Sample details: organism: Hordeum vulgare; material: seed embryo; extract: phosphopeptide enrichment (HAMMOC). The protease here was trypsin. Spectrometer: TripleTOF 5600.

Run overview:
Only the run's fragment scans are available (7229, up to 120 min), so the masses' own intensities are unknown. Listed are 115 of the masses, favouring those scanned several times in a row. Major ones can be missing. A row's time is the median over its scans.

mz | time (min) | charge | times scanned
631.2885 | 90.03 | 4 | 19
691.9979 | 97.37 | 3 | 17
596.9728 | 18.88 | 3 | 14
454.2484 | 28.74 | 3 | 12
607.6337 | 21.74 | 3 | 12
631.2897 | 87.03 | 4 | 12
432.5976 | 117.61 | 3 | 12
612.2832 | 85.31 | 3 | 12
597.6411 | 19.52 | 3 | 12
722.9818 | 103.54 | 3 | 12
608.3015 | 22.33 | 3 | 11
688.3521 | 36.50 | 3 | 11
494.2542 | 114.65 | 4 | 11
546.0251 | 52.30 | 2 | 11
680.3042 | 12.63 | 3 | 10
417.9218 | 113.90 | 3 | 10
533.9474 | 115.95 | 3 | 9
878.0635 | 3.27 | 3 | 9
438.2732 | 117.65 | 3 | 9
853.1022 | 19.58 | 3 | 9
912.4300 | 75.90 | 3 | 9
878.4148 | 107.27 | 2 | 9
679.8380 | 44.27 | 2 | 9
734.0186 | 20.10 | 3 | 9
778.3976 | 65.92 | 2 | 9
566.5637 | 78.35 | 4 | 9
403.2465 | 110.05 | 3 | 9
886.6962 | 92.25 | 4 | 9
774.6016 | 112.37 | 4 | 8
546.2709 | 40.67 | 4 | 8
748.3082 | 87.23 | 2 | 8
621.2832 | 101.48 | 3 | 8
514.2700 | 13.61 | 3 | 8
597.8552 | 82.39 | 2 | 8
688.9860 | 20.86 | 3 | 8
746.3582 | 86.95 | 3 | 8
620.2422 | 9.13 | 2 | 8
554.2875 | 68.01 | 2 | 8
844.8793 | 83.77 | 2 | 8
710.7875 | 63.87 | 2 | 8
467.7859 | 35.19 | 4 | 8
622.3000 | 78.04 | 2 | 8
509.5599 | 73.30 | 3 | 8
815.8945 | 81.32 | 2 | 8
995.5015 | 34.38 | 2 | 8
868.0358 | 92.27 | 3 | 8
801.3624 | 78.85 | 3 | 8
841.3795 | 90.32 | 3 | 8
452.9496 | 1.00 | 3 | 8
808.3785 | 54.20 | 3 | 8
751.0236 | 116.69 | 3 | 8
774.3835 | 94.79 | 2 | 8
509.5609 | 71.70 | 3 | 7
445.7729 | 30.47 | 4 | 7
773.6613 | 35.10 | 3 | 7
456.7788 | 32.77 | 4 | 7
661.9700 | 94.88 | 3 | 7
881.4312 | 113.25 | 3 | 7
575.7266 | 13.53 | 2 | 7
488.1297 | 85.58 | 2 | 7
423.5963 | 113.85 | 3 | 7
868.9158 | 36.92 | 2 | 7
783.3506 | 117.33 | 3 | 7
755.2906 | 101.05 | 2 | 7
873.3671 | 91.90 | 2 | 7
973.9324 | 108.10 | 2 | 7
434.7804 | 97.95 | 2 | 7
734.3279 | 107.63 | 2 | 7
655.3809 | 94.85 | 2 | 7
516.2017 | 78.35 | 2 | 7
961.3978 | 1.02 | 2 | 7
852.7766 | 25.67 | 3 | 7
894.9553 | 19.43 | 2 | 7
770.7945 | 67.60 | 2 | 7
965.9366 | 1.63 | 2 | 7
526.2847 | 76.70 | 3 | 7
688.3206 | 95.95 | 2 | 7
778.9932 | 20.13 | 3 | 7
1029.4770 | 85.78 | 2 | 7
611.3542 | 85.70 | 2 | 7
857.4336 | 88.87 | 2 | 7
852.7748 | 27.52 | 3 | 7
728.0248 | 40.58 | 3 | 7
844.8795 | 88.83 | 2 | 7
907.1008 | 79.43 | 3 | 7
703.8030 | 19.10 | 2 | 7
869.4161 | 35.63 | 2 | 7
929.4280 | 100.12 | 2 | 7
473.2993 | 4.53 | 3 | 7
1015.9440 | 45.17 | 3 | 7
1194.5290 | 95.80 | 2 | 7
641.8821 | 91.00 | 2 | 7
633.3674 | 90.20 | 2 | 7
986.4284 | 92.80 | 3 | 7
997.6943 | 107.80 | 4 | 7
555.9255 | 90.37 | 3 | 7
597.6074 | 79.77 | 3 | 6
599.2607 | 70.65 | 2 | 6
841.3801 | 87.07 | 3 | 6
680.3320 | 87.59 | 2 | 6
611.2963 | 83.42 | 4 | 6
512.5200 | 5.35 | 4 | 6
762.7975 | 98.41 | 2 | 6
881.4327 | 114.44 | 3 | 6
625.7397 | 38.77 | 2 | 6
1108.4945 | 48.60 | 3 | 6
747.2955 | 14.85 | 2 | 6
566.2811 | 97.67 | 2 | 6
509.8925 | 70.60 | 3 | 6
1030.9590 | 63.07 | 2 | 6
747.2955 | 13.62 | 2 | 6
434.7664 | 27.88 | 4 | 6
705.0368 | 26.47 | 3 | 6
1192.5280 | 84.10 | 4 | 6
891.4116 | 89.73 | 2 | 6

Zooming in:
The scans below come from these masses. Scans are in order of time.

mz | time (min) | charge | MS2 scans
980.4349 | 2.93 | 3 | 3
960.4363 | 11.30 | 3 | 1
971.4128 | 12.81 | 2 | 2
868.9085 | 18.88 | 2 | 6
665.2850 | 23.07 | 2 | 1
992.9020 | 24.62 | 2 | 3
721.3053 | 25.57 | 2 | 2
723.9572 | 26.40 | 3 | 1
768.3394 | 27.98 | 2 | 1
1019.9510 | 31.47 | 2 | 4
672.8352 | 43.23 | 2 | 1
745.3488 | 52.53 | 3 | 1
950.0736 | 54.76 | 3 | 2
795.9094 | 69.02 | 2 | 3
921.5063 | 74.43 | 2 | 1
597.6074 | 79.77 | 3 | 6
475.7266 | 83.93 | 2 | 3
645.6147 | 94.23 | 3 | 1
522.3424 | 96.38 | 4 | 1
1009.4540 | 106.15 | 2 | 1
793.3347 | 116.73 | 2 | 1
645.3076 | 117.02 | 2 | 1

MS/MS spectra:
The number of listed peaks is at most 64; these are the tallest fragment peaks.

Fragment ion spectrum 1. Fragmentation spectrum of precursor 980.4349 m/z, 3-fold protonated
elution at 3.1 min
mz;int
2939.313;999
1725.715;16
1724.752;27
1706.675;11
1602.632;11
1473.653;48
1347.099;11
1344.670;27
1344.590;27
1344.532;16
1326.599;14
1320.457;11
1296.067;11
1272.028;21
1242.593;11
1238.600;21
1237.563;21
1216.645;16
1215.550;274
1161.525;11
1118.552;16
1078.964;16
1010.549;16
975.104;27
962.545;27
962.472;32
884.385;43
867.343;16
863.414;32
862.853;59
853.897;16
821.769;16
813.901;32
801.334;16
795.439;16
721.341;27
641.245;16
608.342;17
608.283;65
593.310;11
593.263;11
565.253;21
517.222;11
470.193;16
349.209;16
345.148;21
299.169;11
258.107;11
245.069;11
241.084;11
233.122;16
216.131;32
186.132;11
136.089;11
Annotation: 349.209 is y3, 721.341 is y6, 884.385 is y7, 1215.550 is y10, 608.283 is y10 2+, 1344.590 is y11, 1473.653 is y12, 216.131 is b2, 1237.563 is b11, 1724.752 is b15, 1296.067 is b22 2+, 1326.599 is y11-H2O, 1078.964 is y18-H2O 2+, 299.169 is b3-H3PO4, 795.439 is b8-H3PO4, 2939.313 is parent
First choice: SKT[+79.9663]PASLQSQETQEEPYAYQDETTK (uncertain, 55%); alternatively SKTPAS[+79.9663]LQSQETQEEPYAYQDETTK (outside chance, 15%); alternatively SKTPASLQS[+79.9663]QETQEEPYAYQDETTK (outside chance, 10%); alternatively S[+79.9663]KTPASLQSQETQEEPYAYQDETTK (outside chance, 10%)
The site of the modification is ambiguous.

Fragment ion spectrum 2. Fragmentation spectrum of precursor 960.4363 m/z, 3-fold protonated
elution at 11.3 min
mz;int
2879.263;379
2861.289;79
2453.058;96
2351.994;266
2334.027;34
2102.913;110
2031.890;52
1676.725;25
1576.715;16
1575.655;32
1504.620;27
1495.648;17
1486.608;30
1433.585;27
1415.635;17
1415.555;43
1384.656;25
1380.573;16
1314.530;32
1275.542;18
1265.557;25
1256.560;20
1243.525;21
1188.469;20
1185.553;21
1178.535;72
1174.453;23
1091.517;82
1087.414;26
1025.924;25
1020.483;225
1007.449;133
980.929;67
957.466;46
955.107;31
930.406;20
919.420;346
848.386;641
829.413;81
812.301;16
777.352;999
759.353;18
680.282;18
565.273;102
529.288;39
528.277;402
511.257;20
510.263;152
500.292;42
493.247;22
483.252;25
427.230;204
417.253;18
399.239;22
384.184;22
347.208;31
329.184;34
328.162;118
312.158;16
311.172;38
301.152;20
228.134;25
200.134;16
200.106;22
Annotation: 347.208 is y3, 565.273 is y5, 777.352 is y7, 848.386 is y8, 919.420 is y9, 1020.483 is y10, 1091.517 is y11, 1178.535 is y12, 1265.557 is y13, 1380.573 is y14, 1495.648 is y15, 1025.924 is y22 2+, 2351.994 is y25, 2453.058 is y26, 200.106 is b2, 328.162 is b3, 427.230 is b4, 528.277 is b5, 829.413 is b8, 957.466 is b10, 1185.553 is b13, 1384.656 is b15, 2031.890 is b22, 2102.913 is b23, 759.353 is y7-H2O, 1676.725 is y17-H2O, 2334.027 is y25-H2O, 510.263 is b5-H2O, 511.257 is b5-NH3, 2879.263 is parent, 228.134 is internal QV
First choice: AQQVTPGFGAGGNAQDDSSATAAPDSMTAR (secure, 99%)

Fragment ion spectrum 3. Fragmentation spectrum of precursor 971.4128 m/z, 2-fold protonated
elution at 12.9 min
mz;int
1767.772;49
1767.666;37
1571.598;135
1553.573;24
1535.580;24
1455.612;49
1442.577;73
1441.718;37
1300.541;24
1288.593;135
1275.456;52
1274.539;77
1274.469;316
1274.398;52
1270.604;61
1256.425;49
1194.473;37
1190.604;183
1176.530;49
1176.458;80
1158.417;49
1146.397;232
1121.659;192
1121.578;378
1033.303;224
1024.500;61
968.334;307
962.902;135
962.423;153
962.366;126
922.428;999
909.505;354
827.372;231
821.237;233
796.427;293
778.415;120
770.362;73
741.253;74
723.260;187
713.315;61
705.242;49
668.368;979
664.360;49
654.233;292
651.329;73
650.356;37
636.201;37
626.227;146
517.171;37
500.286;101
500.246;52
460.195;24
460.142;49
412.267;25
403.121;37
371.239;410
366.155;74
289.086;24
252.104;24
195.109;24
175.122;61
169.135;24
Annotation: 371.239 is y3, 500.286 is y4, 668.368 is y6, 796.427 is y7, 909.505 is y8, 1121.578 is y10, 1288.593 is y11, 770.362 is y14 2+, 827.372 is y16 2+, 289.086 is b2, 403.121 is b4, 460.142 is b5, 517.171 is b6, 654.233 is b7, 821.237 is b8, 1033.303 is b10, 1146.397 is b11, 1274.469 is b12, 1571.598 is b15, 650.356 is y6-H2O, 778.415 is y7-H2O, 1190.604 is y11-H3PO4, 1270.604 is y11-H2O, 1441.718 is y14-H3PO4, 723.260 is b8-H3PO4, 1176.458 is b12-H3PO4, 1256.425 is b12-H2O, 1553.573 is b15-H2O, 922.428 is parent-H3PO4 2+, 962.423 is parent-H2O 2+, 962.902 is parent-NH3 2+
First choice: [+42.0106]-MDGGGGHS[+79.9663]PDLQPAEPVR (secure, 99%)

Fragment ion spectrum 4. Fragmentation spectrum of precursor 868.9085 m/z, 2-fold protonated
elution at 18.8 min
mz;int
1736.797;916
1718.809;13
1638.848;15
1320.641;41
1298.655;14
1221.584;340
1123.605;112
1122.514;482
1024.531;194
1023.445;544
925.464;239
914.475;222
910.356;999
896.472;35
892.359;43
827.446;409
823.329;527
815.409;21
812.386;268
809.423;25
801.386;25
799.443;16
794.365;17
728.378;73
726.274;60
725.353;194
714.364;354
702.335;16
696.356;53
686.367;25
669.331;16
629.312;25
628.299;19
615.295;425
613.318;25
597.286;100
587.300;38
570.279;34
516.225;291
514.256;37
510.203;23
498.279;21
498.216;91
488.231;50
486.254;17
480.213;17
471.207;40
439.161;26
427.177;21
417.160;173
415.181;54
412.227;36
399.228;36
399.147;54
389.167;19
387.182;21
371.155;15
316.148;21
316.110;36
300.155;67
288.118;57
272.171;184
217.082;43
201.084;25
Annotation: 272.171 is y2, 439.161 is y3, 510.203 is y4, 726.274 is y6, 823.329 is y7, 910.356 is y8, 1023.445 is y9, 1122.514 is y10, 1221.584 is y11, 1320.641 is y12, 725.353 is y13 2+, 217.082 is b2, 288.118 is b3, 417.160 is b4, 516.225 is b5, 615.295 is b6, 714.364 is b7, 827.446 is b8, 914.475 is b9, 1298.655 is b13, 412.227 is y4-H3PO4, 628.299 is y6-H3PO4, 812.386 is y8-H3PO4, 892.359 is y8-H2O, 925.464 is y9-H3PO4, 1024.531 is y10-H3PO4, 1123.605 is y11-H3PO4, 399.147 is b4-H2O, 498.216 is b5-H2O, 597.286 is b6-H2O, 696.356 is b7-H2O, 809.423 is b8-H2O, 896.472 is b9-H2O, 389.167 is a4, 488.231 is a5, 587.300 is a6, 686.367 is a7, 1736.797 is parent, 201.084 is internal AE, 300.155 is internal AEV, 316.110 is internal DAE, 415.181 is internal DAEV
First choice: TDAEVVVISPSEAS[+79.9663]PR (secure, 99%)

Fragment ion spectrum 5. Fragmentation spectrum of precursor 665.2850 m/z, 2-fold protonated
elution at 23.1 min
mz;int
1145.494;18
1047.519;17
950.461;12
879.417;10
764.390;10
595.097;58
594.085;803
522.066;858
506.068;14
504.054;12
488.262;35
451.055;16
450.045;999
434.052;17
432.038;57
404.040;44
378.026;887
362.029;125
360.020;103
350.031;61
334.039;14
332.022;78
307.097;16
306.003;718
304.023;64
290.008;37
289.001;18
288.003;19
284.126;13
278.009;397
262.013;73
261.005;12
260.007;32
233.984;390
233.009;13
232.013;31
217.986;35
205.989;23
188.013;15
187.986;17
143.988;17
Annotation: 488.262 is y4-H3PO4
First choice: GGAPADFQPS[+79.9663]FR (uncertain, 60%)

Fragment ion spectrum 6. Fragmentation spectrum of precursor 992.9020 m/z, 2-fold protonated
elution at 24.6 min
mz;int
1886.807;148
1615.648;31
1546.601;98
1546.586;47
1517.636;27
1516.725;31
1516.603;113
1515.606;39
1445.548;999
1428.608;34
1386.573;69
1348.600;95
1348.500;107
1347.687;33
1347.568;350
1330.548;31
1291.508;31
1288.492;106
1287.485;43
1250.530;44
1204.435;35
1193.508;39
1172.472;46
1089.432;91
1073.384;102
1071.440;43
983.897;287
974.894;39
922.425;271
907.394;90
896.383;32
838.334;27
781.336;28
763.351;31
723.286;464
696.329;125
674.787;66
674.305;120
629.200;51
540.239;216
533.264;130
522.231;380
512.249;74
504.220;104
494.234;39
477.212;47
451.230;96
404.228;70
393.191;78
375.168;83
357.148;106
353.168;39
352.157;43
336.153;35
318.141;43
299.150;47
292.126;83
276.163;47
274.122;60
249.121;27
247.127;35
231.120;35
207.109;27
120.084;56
Annotation: 276.163 is y2, 404.228 is y3, 533.264 is y4, 696.329 is y5, 922.425 is y7, 1089.432 is y8, 1204.435 is y9, 1291.508 is y10, 1348.500 is y11, 1445.548 is y12, 723.286 is y12 2+, 1546.601 is y13, 292.126 is b3, 540.239 is b5, 781.336 is b8, 896.383 is b9, 1193.508 is y10-H3PO4, 1250.530 is y11-H3PO4, 1347.568 is y12-H3PO4, 674.305 is y12-H3PO4 2+, 838.334 is y14-H2O 2+, 274.122 is b3-H2O, 522.231 is b5-H2O, 763.351 is b8-H2O, 512.249 is a5, 983.897 is parent-H2O 2+, 249.121 is internal FT, 336.153 is internal SFT, 120.084 is imm. F
First choice: FGSFTPGSDS[+79.9663]PEYEQTR (secure, 99%)

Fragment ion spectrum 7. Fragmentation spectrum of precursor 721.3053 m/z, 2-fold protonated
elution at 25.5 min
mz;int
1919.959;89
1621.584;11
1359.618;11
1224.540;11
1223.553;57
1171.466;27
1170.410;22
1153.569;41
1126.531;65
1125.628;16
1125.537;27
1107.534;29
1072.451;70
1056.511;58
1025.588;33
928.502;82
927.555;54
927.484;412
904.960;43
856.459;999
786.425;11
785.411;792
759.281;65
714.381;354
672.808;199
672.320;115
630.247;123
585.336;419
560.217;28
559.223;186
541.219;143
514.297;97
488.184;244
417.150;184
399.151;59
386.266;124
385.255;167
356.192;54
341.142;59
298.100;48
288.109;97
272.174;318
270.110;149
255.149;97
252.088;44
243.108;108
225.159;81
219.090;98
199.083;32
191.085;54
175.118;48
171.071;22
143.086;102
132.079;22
Annotation: 175.118 is y1, 272.174 is y2, 385.255 is y3, 514.297 is y4, 585.336 is y5, 714.381 is y6, 785.411 is y7, 856.459 is y8, 927.484 is y9, 1056.511 is y10, 255.149 is y2-NH3, 1125.537 is y11-H2O, 1126.531 is y11-NH3, 417.150 is b4-H3PO4, 488.184 is b5-H3PO4, 559.223 is b6-H3PO4, 630.247 is b7-H3PO4, 1072.451 is b11-H3PO4, 672.320 is parent-H3PO4 2+
First choice: S[+79.9663]MSEAAAEAELPR (favoured, 65%); alternatively SMS[+79.9663]EAAAEAELPR (outside chance, 30%)
The site of the modification is ambiguous.

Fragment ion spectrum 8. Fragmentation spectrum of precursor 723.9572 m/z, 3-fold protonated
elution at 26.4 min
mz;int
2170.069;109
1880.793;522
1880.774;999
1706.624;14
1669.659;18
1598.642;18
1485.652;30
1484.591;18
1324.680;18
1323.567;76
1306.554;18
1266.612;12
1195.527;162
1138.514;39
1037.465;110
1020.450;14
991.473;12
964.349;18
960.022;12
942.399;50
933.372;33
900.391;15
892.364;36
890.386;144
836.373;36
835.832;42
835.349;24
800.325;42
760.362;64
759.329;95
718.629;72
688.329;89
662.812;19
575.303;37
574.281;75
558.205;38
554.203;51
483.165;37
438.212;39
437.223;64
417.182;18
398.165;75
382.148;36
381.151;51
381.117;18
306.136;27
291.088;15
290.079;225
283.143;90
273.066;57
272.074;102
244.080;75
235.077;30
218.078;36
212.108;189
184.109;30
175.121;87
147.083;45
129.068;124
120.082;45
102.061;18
Annotation: 175.121 is y1, 574.281 is y4, 688.329 is y5, 890.386 is y7, 1037.465 is y8, 1138.514 is y9, 1195.527 is y10, 1323.567 is y12, 1598.642 is y14, 1669.659 is y15, 835.349 is y15 2+, 892.364 is y16 2+, 1880.774 is y17, 290.079 is b2, 1020.450 is y8-NH3, 1306.554 is y12-NH3, 272.074 is b2-H2O, 483.165 is b4-H2O, 554.203 is b5-H2O, 398.165 is internal PNAD, 120.082 is imm. F
First choice: EC[+57.0215]PNADC[+57.0215]GAGTFMANHFDR (secure, 99%)

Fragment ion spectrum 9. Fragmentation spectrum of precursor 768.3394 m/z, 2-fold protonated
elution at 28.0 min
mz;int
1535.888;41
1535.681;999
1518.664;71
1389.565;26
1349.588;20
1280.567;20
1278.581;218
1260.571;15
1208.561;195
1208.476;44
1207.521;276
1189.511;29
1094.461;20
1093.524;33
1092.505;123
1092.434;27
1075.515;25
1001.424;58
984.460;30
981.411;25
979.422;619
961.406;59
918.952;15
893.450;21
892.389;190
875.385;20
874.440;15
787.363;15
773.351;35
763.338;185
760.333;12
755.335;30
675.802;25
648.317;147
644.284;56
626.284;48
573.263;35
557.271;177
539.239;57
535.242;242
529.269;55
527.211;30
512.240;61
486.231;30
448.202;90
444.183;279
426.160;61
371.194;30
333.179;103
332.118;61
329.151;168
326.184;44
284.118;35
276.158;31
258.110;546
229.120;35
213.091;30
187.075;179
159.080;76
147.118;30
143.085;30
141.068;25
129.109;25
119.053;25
Annotation: 276.158 is y2, 333.179 is y3, 448.202 is y4, 535.242 is y5, 648.317 is y6, 763.338 is y7, 892.389 is y8, 979.422 is y9, 1092.505 is y10, 1207.521 is y11, 1278.581 is y12, 1349.588 is y13, 258.110 is b3, 329.151 is b4, 644.284 is b7, 1001.424 is b10, 1389.565 is b14, 961.406 is y9-H2O, 1189.511 is y11-H2O, 1260.571 is y12-H2O, 426.160 is b5-H2O, 539.239 is b6-H2O, 626.284 is b7-H2O, 755.335 is b8-H2O, 229.120 is internal DL, 371.194 is internal AADL
First choice: DAAADLSEDLSDGEK (secure, 99%)

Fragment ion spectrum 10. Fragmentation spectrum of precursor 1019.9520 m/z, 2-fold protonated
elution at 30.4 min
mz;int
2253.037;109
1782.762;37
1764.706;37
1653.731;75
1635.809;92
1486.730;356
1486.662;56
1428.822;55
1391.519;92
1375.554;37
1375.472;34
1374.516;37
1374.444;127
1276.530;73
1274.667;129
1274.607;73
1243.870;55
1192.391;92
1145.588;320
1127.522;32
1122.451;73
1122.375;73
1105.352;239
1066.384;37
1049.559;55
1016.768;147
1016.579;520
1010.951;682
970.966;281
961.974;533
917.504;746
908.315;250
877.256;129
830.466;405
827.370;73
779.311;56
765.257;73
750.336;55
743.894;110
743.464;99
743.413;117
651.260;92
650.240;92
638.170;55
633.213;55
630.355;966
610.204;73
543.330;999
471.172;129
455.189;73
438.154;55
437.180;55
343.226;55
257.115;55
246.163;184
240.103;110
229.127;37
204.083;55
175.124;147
Annotation: 543.330 is y5, 630.355 is y6, 830.466 is y8, 917.504 is y9, 1016.579 is y10, 1274.667 is y12, 1486.730 is y14, 1653.731 is y15, 827.370 is y15 2+, 1782.762 is y16, 765.257 is b6, 455.189 is b4-H3PO4, 877.256 is b7-NH3, 1105.352 is b9-NH3, 1192.391 is b10-NH3, 1391.519 is b12-H2O, 229.127 is a2, 970.966 is parent-H3PO4 2+, 1010.951 is parent-H2O 2+, 471.172 is internal PDEE
First choice: QQES[+79.9663]PDEEVSSLSPTVAR (secure, 99%)

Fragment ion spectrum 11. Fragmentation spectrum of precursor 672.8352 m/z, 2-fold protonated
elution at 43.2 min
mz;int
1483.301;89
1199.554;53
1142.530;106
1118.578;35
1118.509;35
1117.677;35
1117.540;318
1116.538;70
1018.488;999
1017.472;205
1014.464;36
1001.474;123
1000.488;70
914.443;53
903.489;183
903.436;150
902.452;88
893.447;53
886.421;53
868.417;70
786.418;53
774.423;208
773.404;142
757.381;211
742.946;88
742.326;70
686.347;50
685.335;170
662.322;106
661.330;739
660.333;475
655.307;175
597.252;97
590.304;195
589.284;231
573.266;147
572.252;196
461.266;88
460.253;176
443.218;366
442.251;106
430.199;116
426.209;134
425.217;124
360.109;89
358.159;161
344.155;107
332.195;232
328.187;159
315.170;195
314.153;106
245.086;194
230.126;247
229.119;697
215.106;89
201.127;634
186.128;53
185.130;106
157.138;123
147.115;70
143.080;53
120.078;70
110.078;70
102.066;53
Annotation: 147.115 is y1, 332.195 is y3, 460.253 is y4, 589.284 is y5, 660.333 is y6, 773.404 is y7, 902.452 is y8, 1017.472 is y9, 1116.538 is y10, 229.119 is b2, 328.187 is b3, 443.218 is b4, 572.252 is b5, 685.335 is b6, 315.170 is y3-NH3, 201.127 is a2, 358.159 is internal DEI
First choice: DLVDEIAEQQGK (secure, 99%)

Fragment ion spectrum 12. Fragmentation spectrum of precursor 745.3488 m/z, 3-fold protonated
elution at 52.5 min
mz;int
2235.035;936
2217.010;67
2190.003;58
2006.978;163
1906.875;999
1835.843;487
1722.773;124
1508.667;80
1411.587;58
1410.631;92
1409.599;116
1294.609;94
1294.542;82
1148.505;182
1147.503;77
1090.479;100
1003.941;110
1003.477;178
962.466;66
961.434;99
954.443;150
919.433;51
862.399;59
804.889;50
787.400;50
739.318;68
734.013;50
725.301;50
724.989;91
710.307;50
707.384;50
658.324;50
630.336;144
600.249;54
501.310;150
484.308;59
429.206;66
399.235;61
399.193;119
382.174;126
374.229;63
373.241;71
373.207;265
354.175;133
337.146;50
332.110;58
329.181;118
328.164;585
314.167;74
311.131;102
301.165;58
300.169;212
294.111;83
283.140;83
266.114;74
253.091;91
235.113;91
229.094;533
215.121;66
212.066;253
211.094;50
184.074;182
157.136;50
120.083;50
Annotation: 373.207 is y3, 501.310 is y4, 630.336 is y5, 961.434 is y8, 1090.479 is y9, 1147.503 is y10, 1409.599 is y12, 1508.667 is y13, 1722.773 is y15, 1835.843 is y16, 1906.875 is y17, 1003.477 is y18 2+, 229.094 is b2, 328.164 is b3, 399.193 is b4, 212.066 is b2-NH3, 311.131 is b3-NH3, 382.174 is b4-NH3, 300.169 is a3, 314.167 is internal DVV, 120.083 is imm. F
First choice: NNVALDVVDFGETDDEKPEK (probable, 90%)

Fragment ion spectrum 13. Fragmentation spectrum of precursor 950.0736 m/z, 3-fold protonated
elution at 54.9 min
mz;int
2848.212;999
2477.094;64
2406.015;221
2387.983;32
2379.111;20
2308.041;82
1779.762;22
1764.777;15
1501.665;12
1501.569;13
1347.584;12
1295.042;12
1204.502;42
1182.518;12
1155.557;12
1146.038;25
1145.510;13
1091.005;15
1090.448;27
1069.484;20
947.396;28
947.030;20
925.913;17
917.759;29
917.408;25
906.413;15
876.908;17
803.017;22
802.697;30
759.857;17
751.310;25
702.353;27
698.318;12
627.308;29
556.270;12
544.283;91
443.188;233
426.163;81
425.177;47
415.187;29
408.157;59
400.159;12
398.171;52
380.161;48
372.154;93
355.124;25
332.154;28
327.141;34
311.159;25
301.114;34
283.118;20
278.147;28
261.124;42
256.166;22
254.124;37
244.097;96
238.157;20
Annotation: 544.283 is y6, 1182.518 is y11, 1501.665 is y14, 751.310 is y14 2+, 1779.762 is y16, 1090.448 is y20 2+, 2406.015 is y22, 2477.094 is y23, 244.097 is b3, 372.154 is b4, 443.188 is b5, 1069.484 is b11, 1347.584 is b13, 759.857 is y15-H3PO4 2+, 876.908 is y17-H3PO4 2+, 2308.041 is y22-H3PO4, 2387.983 is y22-H2O, 2379.111 is y23-H3PO4, 355.124 is b4-NH3, 425.177 is b5-H2O, 426.163 is b5-NH3, 917.408 is parent-H3PO4 3+, 2848.212 is parent, 301.114 is internal GDQ
First choice: AGDQAPESELAYDFGDESVRS[+79.9663]PGSAGR (favoured, 75%); alternatively AGDQAPESELAYDFGDES[+79.9663]VRSPGSAGR (outside chance, 15%)
The site of the modification is ambiguous.

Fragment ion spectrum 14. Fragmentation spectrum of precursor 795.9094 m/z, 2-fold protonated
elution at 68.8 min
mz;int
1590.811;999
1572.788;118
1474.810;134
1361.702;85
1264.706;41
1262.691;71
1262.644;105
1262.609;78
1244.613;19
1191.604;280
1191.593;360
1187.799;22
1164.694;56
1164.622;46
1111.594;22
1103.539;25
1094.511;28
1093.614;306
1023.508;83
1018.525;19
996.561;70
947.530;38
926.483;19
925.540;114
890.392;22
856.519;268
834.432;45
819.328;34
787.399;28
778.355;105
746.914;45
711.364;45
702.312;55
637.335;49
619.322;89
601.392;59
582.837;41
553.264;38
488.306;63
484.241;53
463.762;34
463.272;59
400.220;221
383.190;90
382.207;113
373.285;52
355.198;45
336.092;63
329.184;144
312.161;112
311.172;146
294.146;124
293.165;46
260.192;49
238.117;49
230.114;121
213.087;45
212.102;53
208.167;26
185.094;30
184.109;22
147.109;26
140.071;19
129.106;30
Annotation: 260.192 is y2, 373.285 is y3, 488.306 is y4, 601.392 is y5, 856.519 is y8, 1023.508 is y9, 1191.604 is y11, 1262.644 is y12, 1361.702 is y13, 230.114 is b2, 329.184 is b3, 400.220 is b4, 925.540 is y9-H3PO4, 463.272 is y9-H3PO4 2+, 996.561 is y10-H3PO4, 1093.614 is y11-H3PO4, 1244.613 is y12-H2O, 582.837 is y12-H3PO4 2+, 212.102 is b2-H2O, 213.087 is b2-NH3, 311.172 is b3-H2O, 312.161 is b3-NH3, 382.207 is b4-H2O, 383.190 is b4-NH3, 637.335 is b7-H3PO4, 746.914 is parent-H3PO4 2+, 787.399 is parent-NH3 2+, 1590.811 is parent, 185.094 is internal PS, 484.241 is internal PSALD
First choice: QTVAPAS[+79.9663]PSALDLIK (secure, 99%)

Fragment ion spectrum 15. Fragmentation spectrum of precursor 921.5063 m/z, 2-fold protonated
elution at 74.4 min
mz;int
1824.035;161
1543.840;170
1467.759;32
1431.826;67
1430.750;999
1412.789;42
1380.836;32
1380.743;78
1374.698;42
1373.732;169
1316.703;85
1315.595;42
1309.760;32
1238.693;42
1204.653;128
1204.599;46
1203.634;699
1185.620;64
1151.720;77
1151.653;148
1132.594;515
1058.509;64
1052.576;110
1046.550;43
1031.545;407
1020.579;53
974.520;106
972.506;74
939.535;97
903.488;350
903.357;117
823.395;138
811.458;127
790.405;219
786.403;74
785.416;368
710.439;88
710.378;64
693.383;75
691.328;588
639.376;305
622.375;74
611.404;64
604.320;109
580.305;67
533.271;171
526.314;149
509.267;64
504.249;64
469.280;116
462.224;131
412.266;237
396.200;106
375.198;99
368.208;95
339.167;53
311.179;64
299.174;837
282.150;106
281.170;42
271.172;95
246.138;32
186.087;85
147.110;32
Annotation: 147.110 is y1, 375.198 is y3, 462.224 is y4, 533.271 is y5, 691.328 is y7, 790.405 is y8, 903.488 is y9, 974.520 is y10, 1031.545 is y11, 1132.594 is y12, 1203.634 is y13, 1316.703 is y14, 1373.732 is y15, 1430.750 is y16, 1543.840 is y17, 186.087 is b2, 299.174 is b3, 469.280 is b5, 639.376 is b7, 811.458 is b9, 939.535 is b11, 1238.693 is b14, 1309.760 is b15, 1185.620 is y13-H2O, 282.150 is b3-NH3, 509.267 is b6-NH3, 693.383 is b8-NH3, 271.172 is a3
First choice: NALIGGIATGALVSAASNNK (secure, 99%)

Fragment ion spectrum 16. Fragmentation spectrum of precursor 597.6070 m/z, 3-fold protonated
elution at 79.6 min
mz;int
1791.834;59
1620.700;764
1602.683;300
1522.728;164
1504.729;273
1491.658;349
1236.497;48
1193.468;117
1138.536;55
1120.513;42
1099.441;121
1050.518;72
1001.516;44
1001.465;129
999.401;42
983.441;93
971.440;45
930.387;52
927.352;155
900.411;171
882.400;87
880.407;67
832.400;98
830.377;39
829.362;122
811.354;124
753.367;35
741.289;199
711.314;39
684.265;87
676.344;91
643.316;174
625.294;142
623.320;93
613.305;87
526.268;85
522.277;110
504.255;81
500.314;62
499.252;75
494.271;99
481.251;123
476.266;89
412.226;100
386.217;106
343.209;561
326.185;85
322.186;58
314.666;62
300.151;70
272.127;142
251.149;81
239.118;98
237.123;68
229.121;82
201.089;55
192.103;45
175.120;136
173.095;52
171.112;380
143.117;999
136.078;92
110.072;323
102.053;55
Annotation: 175.120 is y1, 343.209 is y3, 684.265 is y6, 741.289 is y7, 927.352 is y9, 1099.441 is y11, 1236.497 is y12, 1491.658 is y15, 1620.700 is y16, 171.112 is b2, 300.151 is b3, 1050.518 is b11, 326.185 is y3-NH3, 412.226 is y4-H3PO4, 499.252 is y5-H3PO4, 643.316 is y7-H3PO4, 900.411 is y10-H3PO4, 1001.465 is y11-H3PO4, 1138.536 is y12-H3PO4, 1522.728 is y16-H3PO4, 1602.683 is y16-H2O, 143.117 is a2, 201.089 is internal EA, 251.149 is internal LH, 322.186 is internal ALH, 102.053 is imm. E, 110.072 is imm. H
First choice: AVEAALHTAGEGSSS[+79.9663]PAR (probable, 90%); alternatively AVEAALHTAGEGSS[+79.9663]SPAR (outside chance, 5%)
The site of the modification is ambiguous.

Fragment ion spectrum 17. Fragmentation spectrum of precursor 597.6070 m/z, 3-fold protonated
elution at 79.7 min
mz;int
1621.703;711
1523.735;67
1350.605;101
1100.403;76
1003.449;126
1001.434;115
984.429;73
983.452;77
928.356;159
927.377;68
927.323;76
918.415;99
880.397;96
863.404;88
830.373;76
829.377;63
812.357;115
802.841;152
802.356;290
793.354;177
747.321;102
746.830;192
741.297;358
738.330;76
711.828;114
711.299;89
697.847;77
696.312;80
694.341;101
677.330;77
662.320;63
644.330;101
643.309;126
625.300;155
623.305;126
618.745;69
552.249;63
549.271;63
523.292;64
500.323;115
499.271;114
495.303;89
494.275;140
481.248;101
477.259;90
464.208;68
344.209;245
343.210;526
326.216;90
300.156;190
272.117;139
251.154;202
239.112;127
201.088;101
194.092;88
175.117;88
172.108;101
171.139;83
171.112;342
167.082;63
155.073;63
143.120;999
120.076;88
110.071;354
Same precursor as scan 16 and at about the same time. Shared peaks include that scan's b2, b3, y1, y3 and y7.
Annotation: 175.117 is y1, 343.210 is y3, 172.108 is y3 2+, 741.297 is y7, 618.745 is y12 2+, 171.112 is b2, 300.156 is b3, 499.271 is y5-H3PO4, 643.309 is y7-H3PO4, 829.377 is y9-H3PO4, 802.356 is y16-NH3 2+, 1350.605 is b15-H3PO4, 143.120 is a2, 110.071 is imm. H
First choice: AVEAALHTAGEGSSS[+79.9663]PAR (uncertain, 55%); alternatively AVEAALHTAGEGSS[+79.9663]SPAR (outside chance, 20%); alternatively AVEAALHTAGEGS[+79.9663]SSPAR (outside chance, 10%)
The site of the modification is ambiguous.

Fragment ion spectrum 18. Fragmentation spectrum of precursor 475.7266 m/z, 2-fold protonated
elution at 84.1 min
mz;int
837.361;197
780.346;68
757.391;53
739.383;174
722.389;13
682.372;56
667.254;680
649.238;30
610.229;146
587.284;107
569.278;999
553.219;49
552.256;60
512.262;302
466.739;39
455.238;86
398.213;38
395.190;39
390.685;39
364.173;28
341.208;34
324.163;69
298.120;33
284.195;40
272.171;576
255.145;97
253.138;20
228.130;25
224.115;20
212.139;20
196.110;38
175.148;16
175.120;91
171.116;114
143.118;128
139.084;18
Annotation: 175.120 is y1, 272.171 is y2, 553.219 is y5, 610.229 is y6, 667.254 is y7, 780.346 is y8, 837.361 is y9, 284.195 is b3, 255.145 is y2-NH3, 398.213 is y4-H3PO4, 455.238 is y5-H3PO4, 512.262 is y6-H3PO4, 569.278 is y7-H3PO4, 649.238 is y7-H2O, 682.372 is y8-H3PO4, 739.383 is y9-H3PO4, 143.118 is a2
First choice: LGLGGGGS[+79.9663]PR (secure, 99%)

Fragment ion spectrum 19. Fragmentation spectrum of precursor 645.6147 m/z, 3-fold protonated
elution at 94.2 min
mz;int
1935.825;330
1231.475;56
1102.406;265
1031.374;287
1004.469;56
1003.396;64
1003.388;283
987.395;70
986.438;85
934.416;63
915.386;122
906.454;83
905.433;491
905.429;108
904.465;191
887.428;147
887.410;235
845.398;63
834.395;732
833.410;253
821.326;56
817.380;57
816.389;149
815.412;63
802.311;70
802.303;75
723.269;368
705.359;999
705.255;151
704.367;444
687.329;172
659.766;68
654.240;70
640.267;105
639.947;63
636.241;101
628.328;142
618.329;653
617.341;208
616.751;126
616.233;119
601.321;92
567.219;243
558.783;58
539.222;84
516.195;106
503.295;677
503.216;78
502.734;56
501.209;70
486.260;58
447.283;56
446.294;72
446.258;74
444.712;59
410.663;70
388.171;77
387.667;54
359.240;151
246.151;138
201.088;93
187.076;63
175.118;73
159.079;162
Annotation: 175.118 is y1, 359.240 is y3, 503.295 is y5, 617.341 is y6, 704.367 is y7, 833.410 is y8, 904.465 is y9, 567.219 is b5, 654.240 is b6, 1031.374 is b9, 516.195 is b9 2+, 1102.406 is b10, 1231.475 is b11, 616.233 is b11 2+, 486.260 is y5-NH3, 687.329 is y7-NH3, 815.412 is y8-H2O, 816.389 is y8-NH3, 887.428 is y9-NH3, 636.241 is b6-H2O, 723.269 is b7-H3PO4, 410.663 is b8-H3PO4 2+, 502.734 is b10-H3PO4 2+, 159.079 is a2, 539.222 is a5, 1003.388 is a9, 639.947 is parent-NH3 3+, 201.088 is internal AE
First choice: DAQDHSS[+79.9663]PLAESNGSLAR (probable, 90%); alternatively DAQDHS[+79.9663]SPLAESNGSLAR (outside chance, 5%)
The site of the modification is ambiguous.

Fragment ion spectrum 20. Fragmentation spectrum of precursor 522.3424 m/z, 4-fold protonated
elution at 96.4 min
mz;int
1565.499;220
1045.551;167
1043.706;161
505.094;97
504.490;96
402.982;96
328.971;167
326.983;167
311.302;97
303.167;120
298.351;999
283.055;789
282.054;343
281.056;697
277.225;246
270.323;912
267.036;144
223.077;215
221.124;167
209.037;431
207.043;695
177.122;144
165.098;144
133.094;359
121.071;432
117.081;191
Annotation: no ion series assigned
First choice: not identified

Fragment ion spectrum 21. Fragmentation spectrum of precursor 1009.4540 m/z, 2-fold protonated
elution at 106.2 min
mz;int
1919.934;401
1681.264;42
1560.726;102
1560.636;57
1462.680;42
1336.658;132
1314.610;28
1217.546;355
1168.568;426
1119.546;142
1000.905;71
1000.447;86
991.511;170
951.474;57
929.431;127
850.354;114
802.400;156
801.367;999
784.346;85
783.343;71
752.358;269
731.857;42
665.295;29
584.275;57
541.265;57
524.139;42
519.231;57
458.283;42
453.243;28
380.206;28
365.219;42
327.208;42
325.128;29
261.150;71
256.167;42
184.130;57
Annotation: 519.231 is y4, 801.367 is y7, 929.431 is y8, 1168.568 is y11, 1336.658 is y13, 256.167 is b3, 327.208 is b4, 850.354 is b9, 1217.546 is b13, 1314.610 is b14, 784.346 is y7-NH3, 1462.680 is y15-H3PO4, 731.857 is y15-H3PO4 2+, 584.275 is b7-H3PO4, 991.511 is b12-H3PO4, 1119.546 is b13-H3PO4, 1000.447 is parent-H2O 2+
First choice: VGVAMGS[+79.9663]PAPAAQPGQEENK (probable, 90%)

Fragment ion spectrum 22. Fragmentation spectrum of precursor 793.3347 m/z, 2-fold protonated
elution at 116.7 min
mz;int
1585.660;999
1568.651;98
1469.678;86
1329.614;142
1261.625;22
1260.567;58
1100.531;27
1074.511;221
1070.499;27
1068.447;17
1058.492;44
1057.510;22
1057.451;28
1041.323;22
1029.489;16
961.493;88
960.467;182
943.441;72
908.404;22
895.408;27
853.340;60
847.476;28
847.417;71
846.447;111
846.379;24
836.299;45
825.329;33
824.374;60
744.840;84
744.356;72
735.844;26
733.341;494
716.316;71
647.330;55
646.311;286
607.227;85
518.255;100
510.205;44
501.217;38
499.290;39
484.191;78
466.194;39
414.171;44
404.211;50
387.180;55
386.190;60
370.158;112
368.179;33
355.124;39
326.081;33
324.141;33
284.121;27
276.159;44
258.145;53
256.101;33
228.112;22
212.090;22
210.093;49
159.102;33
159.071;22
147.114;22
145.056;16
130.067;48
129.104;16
Annotation: 147.114 is y1, 276.159 is y2, 404.211 is y3, 518.255 is y4, 646.311 is y6, 733.341 is y7, 846.447 is y8, 960.467 is y9, 1074.511 is y10, 326.081 is b3, 853.340 is b7, 258.145 is y2-H2O, 387.180 is y3-NH3, 716.316 is y7-NH3, 943.441 is y9-NH3, 1057.510 is y10-NH3, 1329.614 is y12-H3PO4, 414.171 is b4-H3PO4, 836.299 is b7-NH3, 825.329 is a7, 744.356 is parent-H3PO4 2+, 1585.660 is parent
First choice: GTS[+79.9663]WNNLSGANQEK (probable, 95%)

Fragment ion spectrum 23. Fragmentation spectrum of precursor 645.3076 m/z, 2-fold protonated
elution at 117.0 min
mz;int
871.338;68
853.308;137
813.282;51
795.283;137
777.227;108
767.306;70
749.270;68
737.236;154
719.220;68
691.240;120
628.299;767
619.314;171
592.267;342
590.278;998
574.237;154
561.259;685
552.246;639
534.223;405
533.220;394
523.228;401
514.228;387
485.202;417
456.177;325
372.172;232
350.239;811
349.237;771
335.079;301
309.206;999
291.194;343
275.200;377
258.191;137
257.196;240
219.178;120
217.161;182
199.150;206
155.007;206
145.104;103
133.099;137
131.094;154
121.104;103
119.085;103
Annotation: no ion series assigned
First choice: no peptide assigned

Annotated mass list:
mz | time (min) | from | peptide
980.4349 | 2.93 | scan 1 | SKT[+79.9663]PASLQSQETQEEPYAYQDETTK (site uncertain)
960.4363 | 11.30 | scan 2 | AQQVTPGFGAGGNAQDDSSATAAPDSMTAR
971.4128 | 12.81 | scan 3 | [+42.0106]-MDGGGGHS[+79.9663]PDLQPAEPVR
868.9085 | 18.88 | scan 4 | TDAEVVVISPSEAS[+79.9663]PR
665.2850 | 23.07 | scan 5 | GGAPADFQPS[+79.9663]FR (uncertain)
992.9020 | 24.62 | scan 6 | FGSFTPGSDS[+79.9663]PEYEQTR
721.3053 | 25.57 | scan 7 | S[+79.9663]MSEAAAEAELPR (site uncertain)
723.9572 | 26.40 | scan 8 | EC[+57.0215]PNADC[+57.0215]GAGTFMANHFDR
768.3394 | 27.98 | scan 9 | DAAADLSEDLSDGEK
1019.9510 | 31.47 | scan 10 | QQES[+79.9663]PDEEVSSLSPTVAR
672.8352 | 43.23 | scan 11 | DLVDEIAEQQGK
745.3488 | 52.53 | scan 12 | NNVALDVVDFGETDDEKPEK
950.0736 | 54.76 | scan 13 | AGDQAPESELAYDFGDESVRS[+79.9663]PGSAGR (site uncertain)
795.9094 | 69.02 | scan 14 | QTVAPAS[+79.9663]PSALDLIK
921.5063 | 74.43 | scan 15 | NALIGGIATGALVSAASNNK
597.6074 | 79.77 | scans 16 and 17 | AVEAALHTAGEGSSS[+79.9663]PAR (site uncertain)
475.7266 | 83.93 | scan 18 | LGLGGGGS[+79.9663]PR
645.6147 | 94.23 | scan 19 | DAQDHSS[+79.9663]PLAESNGSLAR (site uncertain)
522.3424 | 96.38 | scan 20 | unlabelled
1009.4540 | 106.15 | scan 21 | VGVAMGS[+79.9663]PAPAAQPGQEENK
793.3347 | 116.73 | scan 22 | GTS[+79.9663]WNNLSGANQEK
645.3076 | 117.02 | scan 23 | unlabelled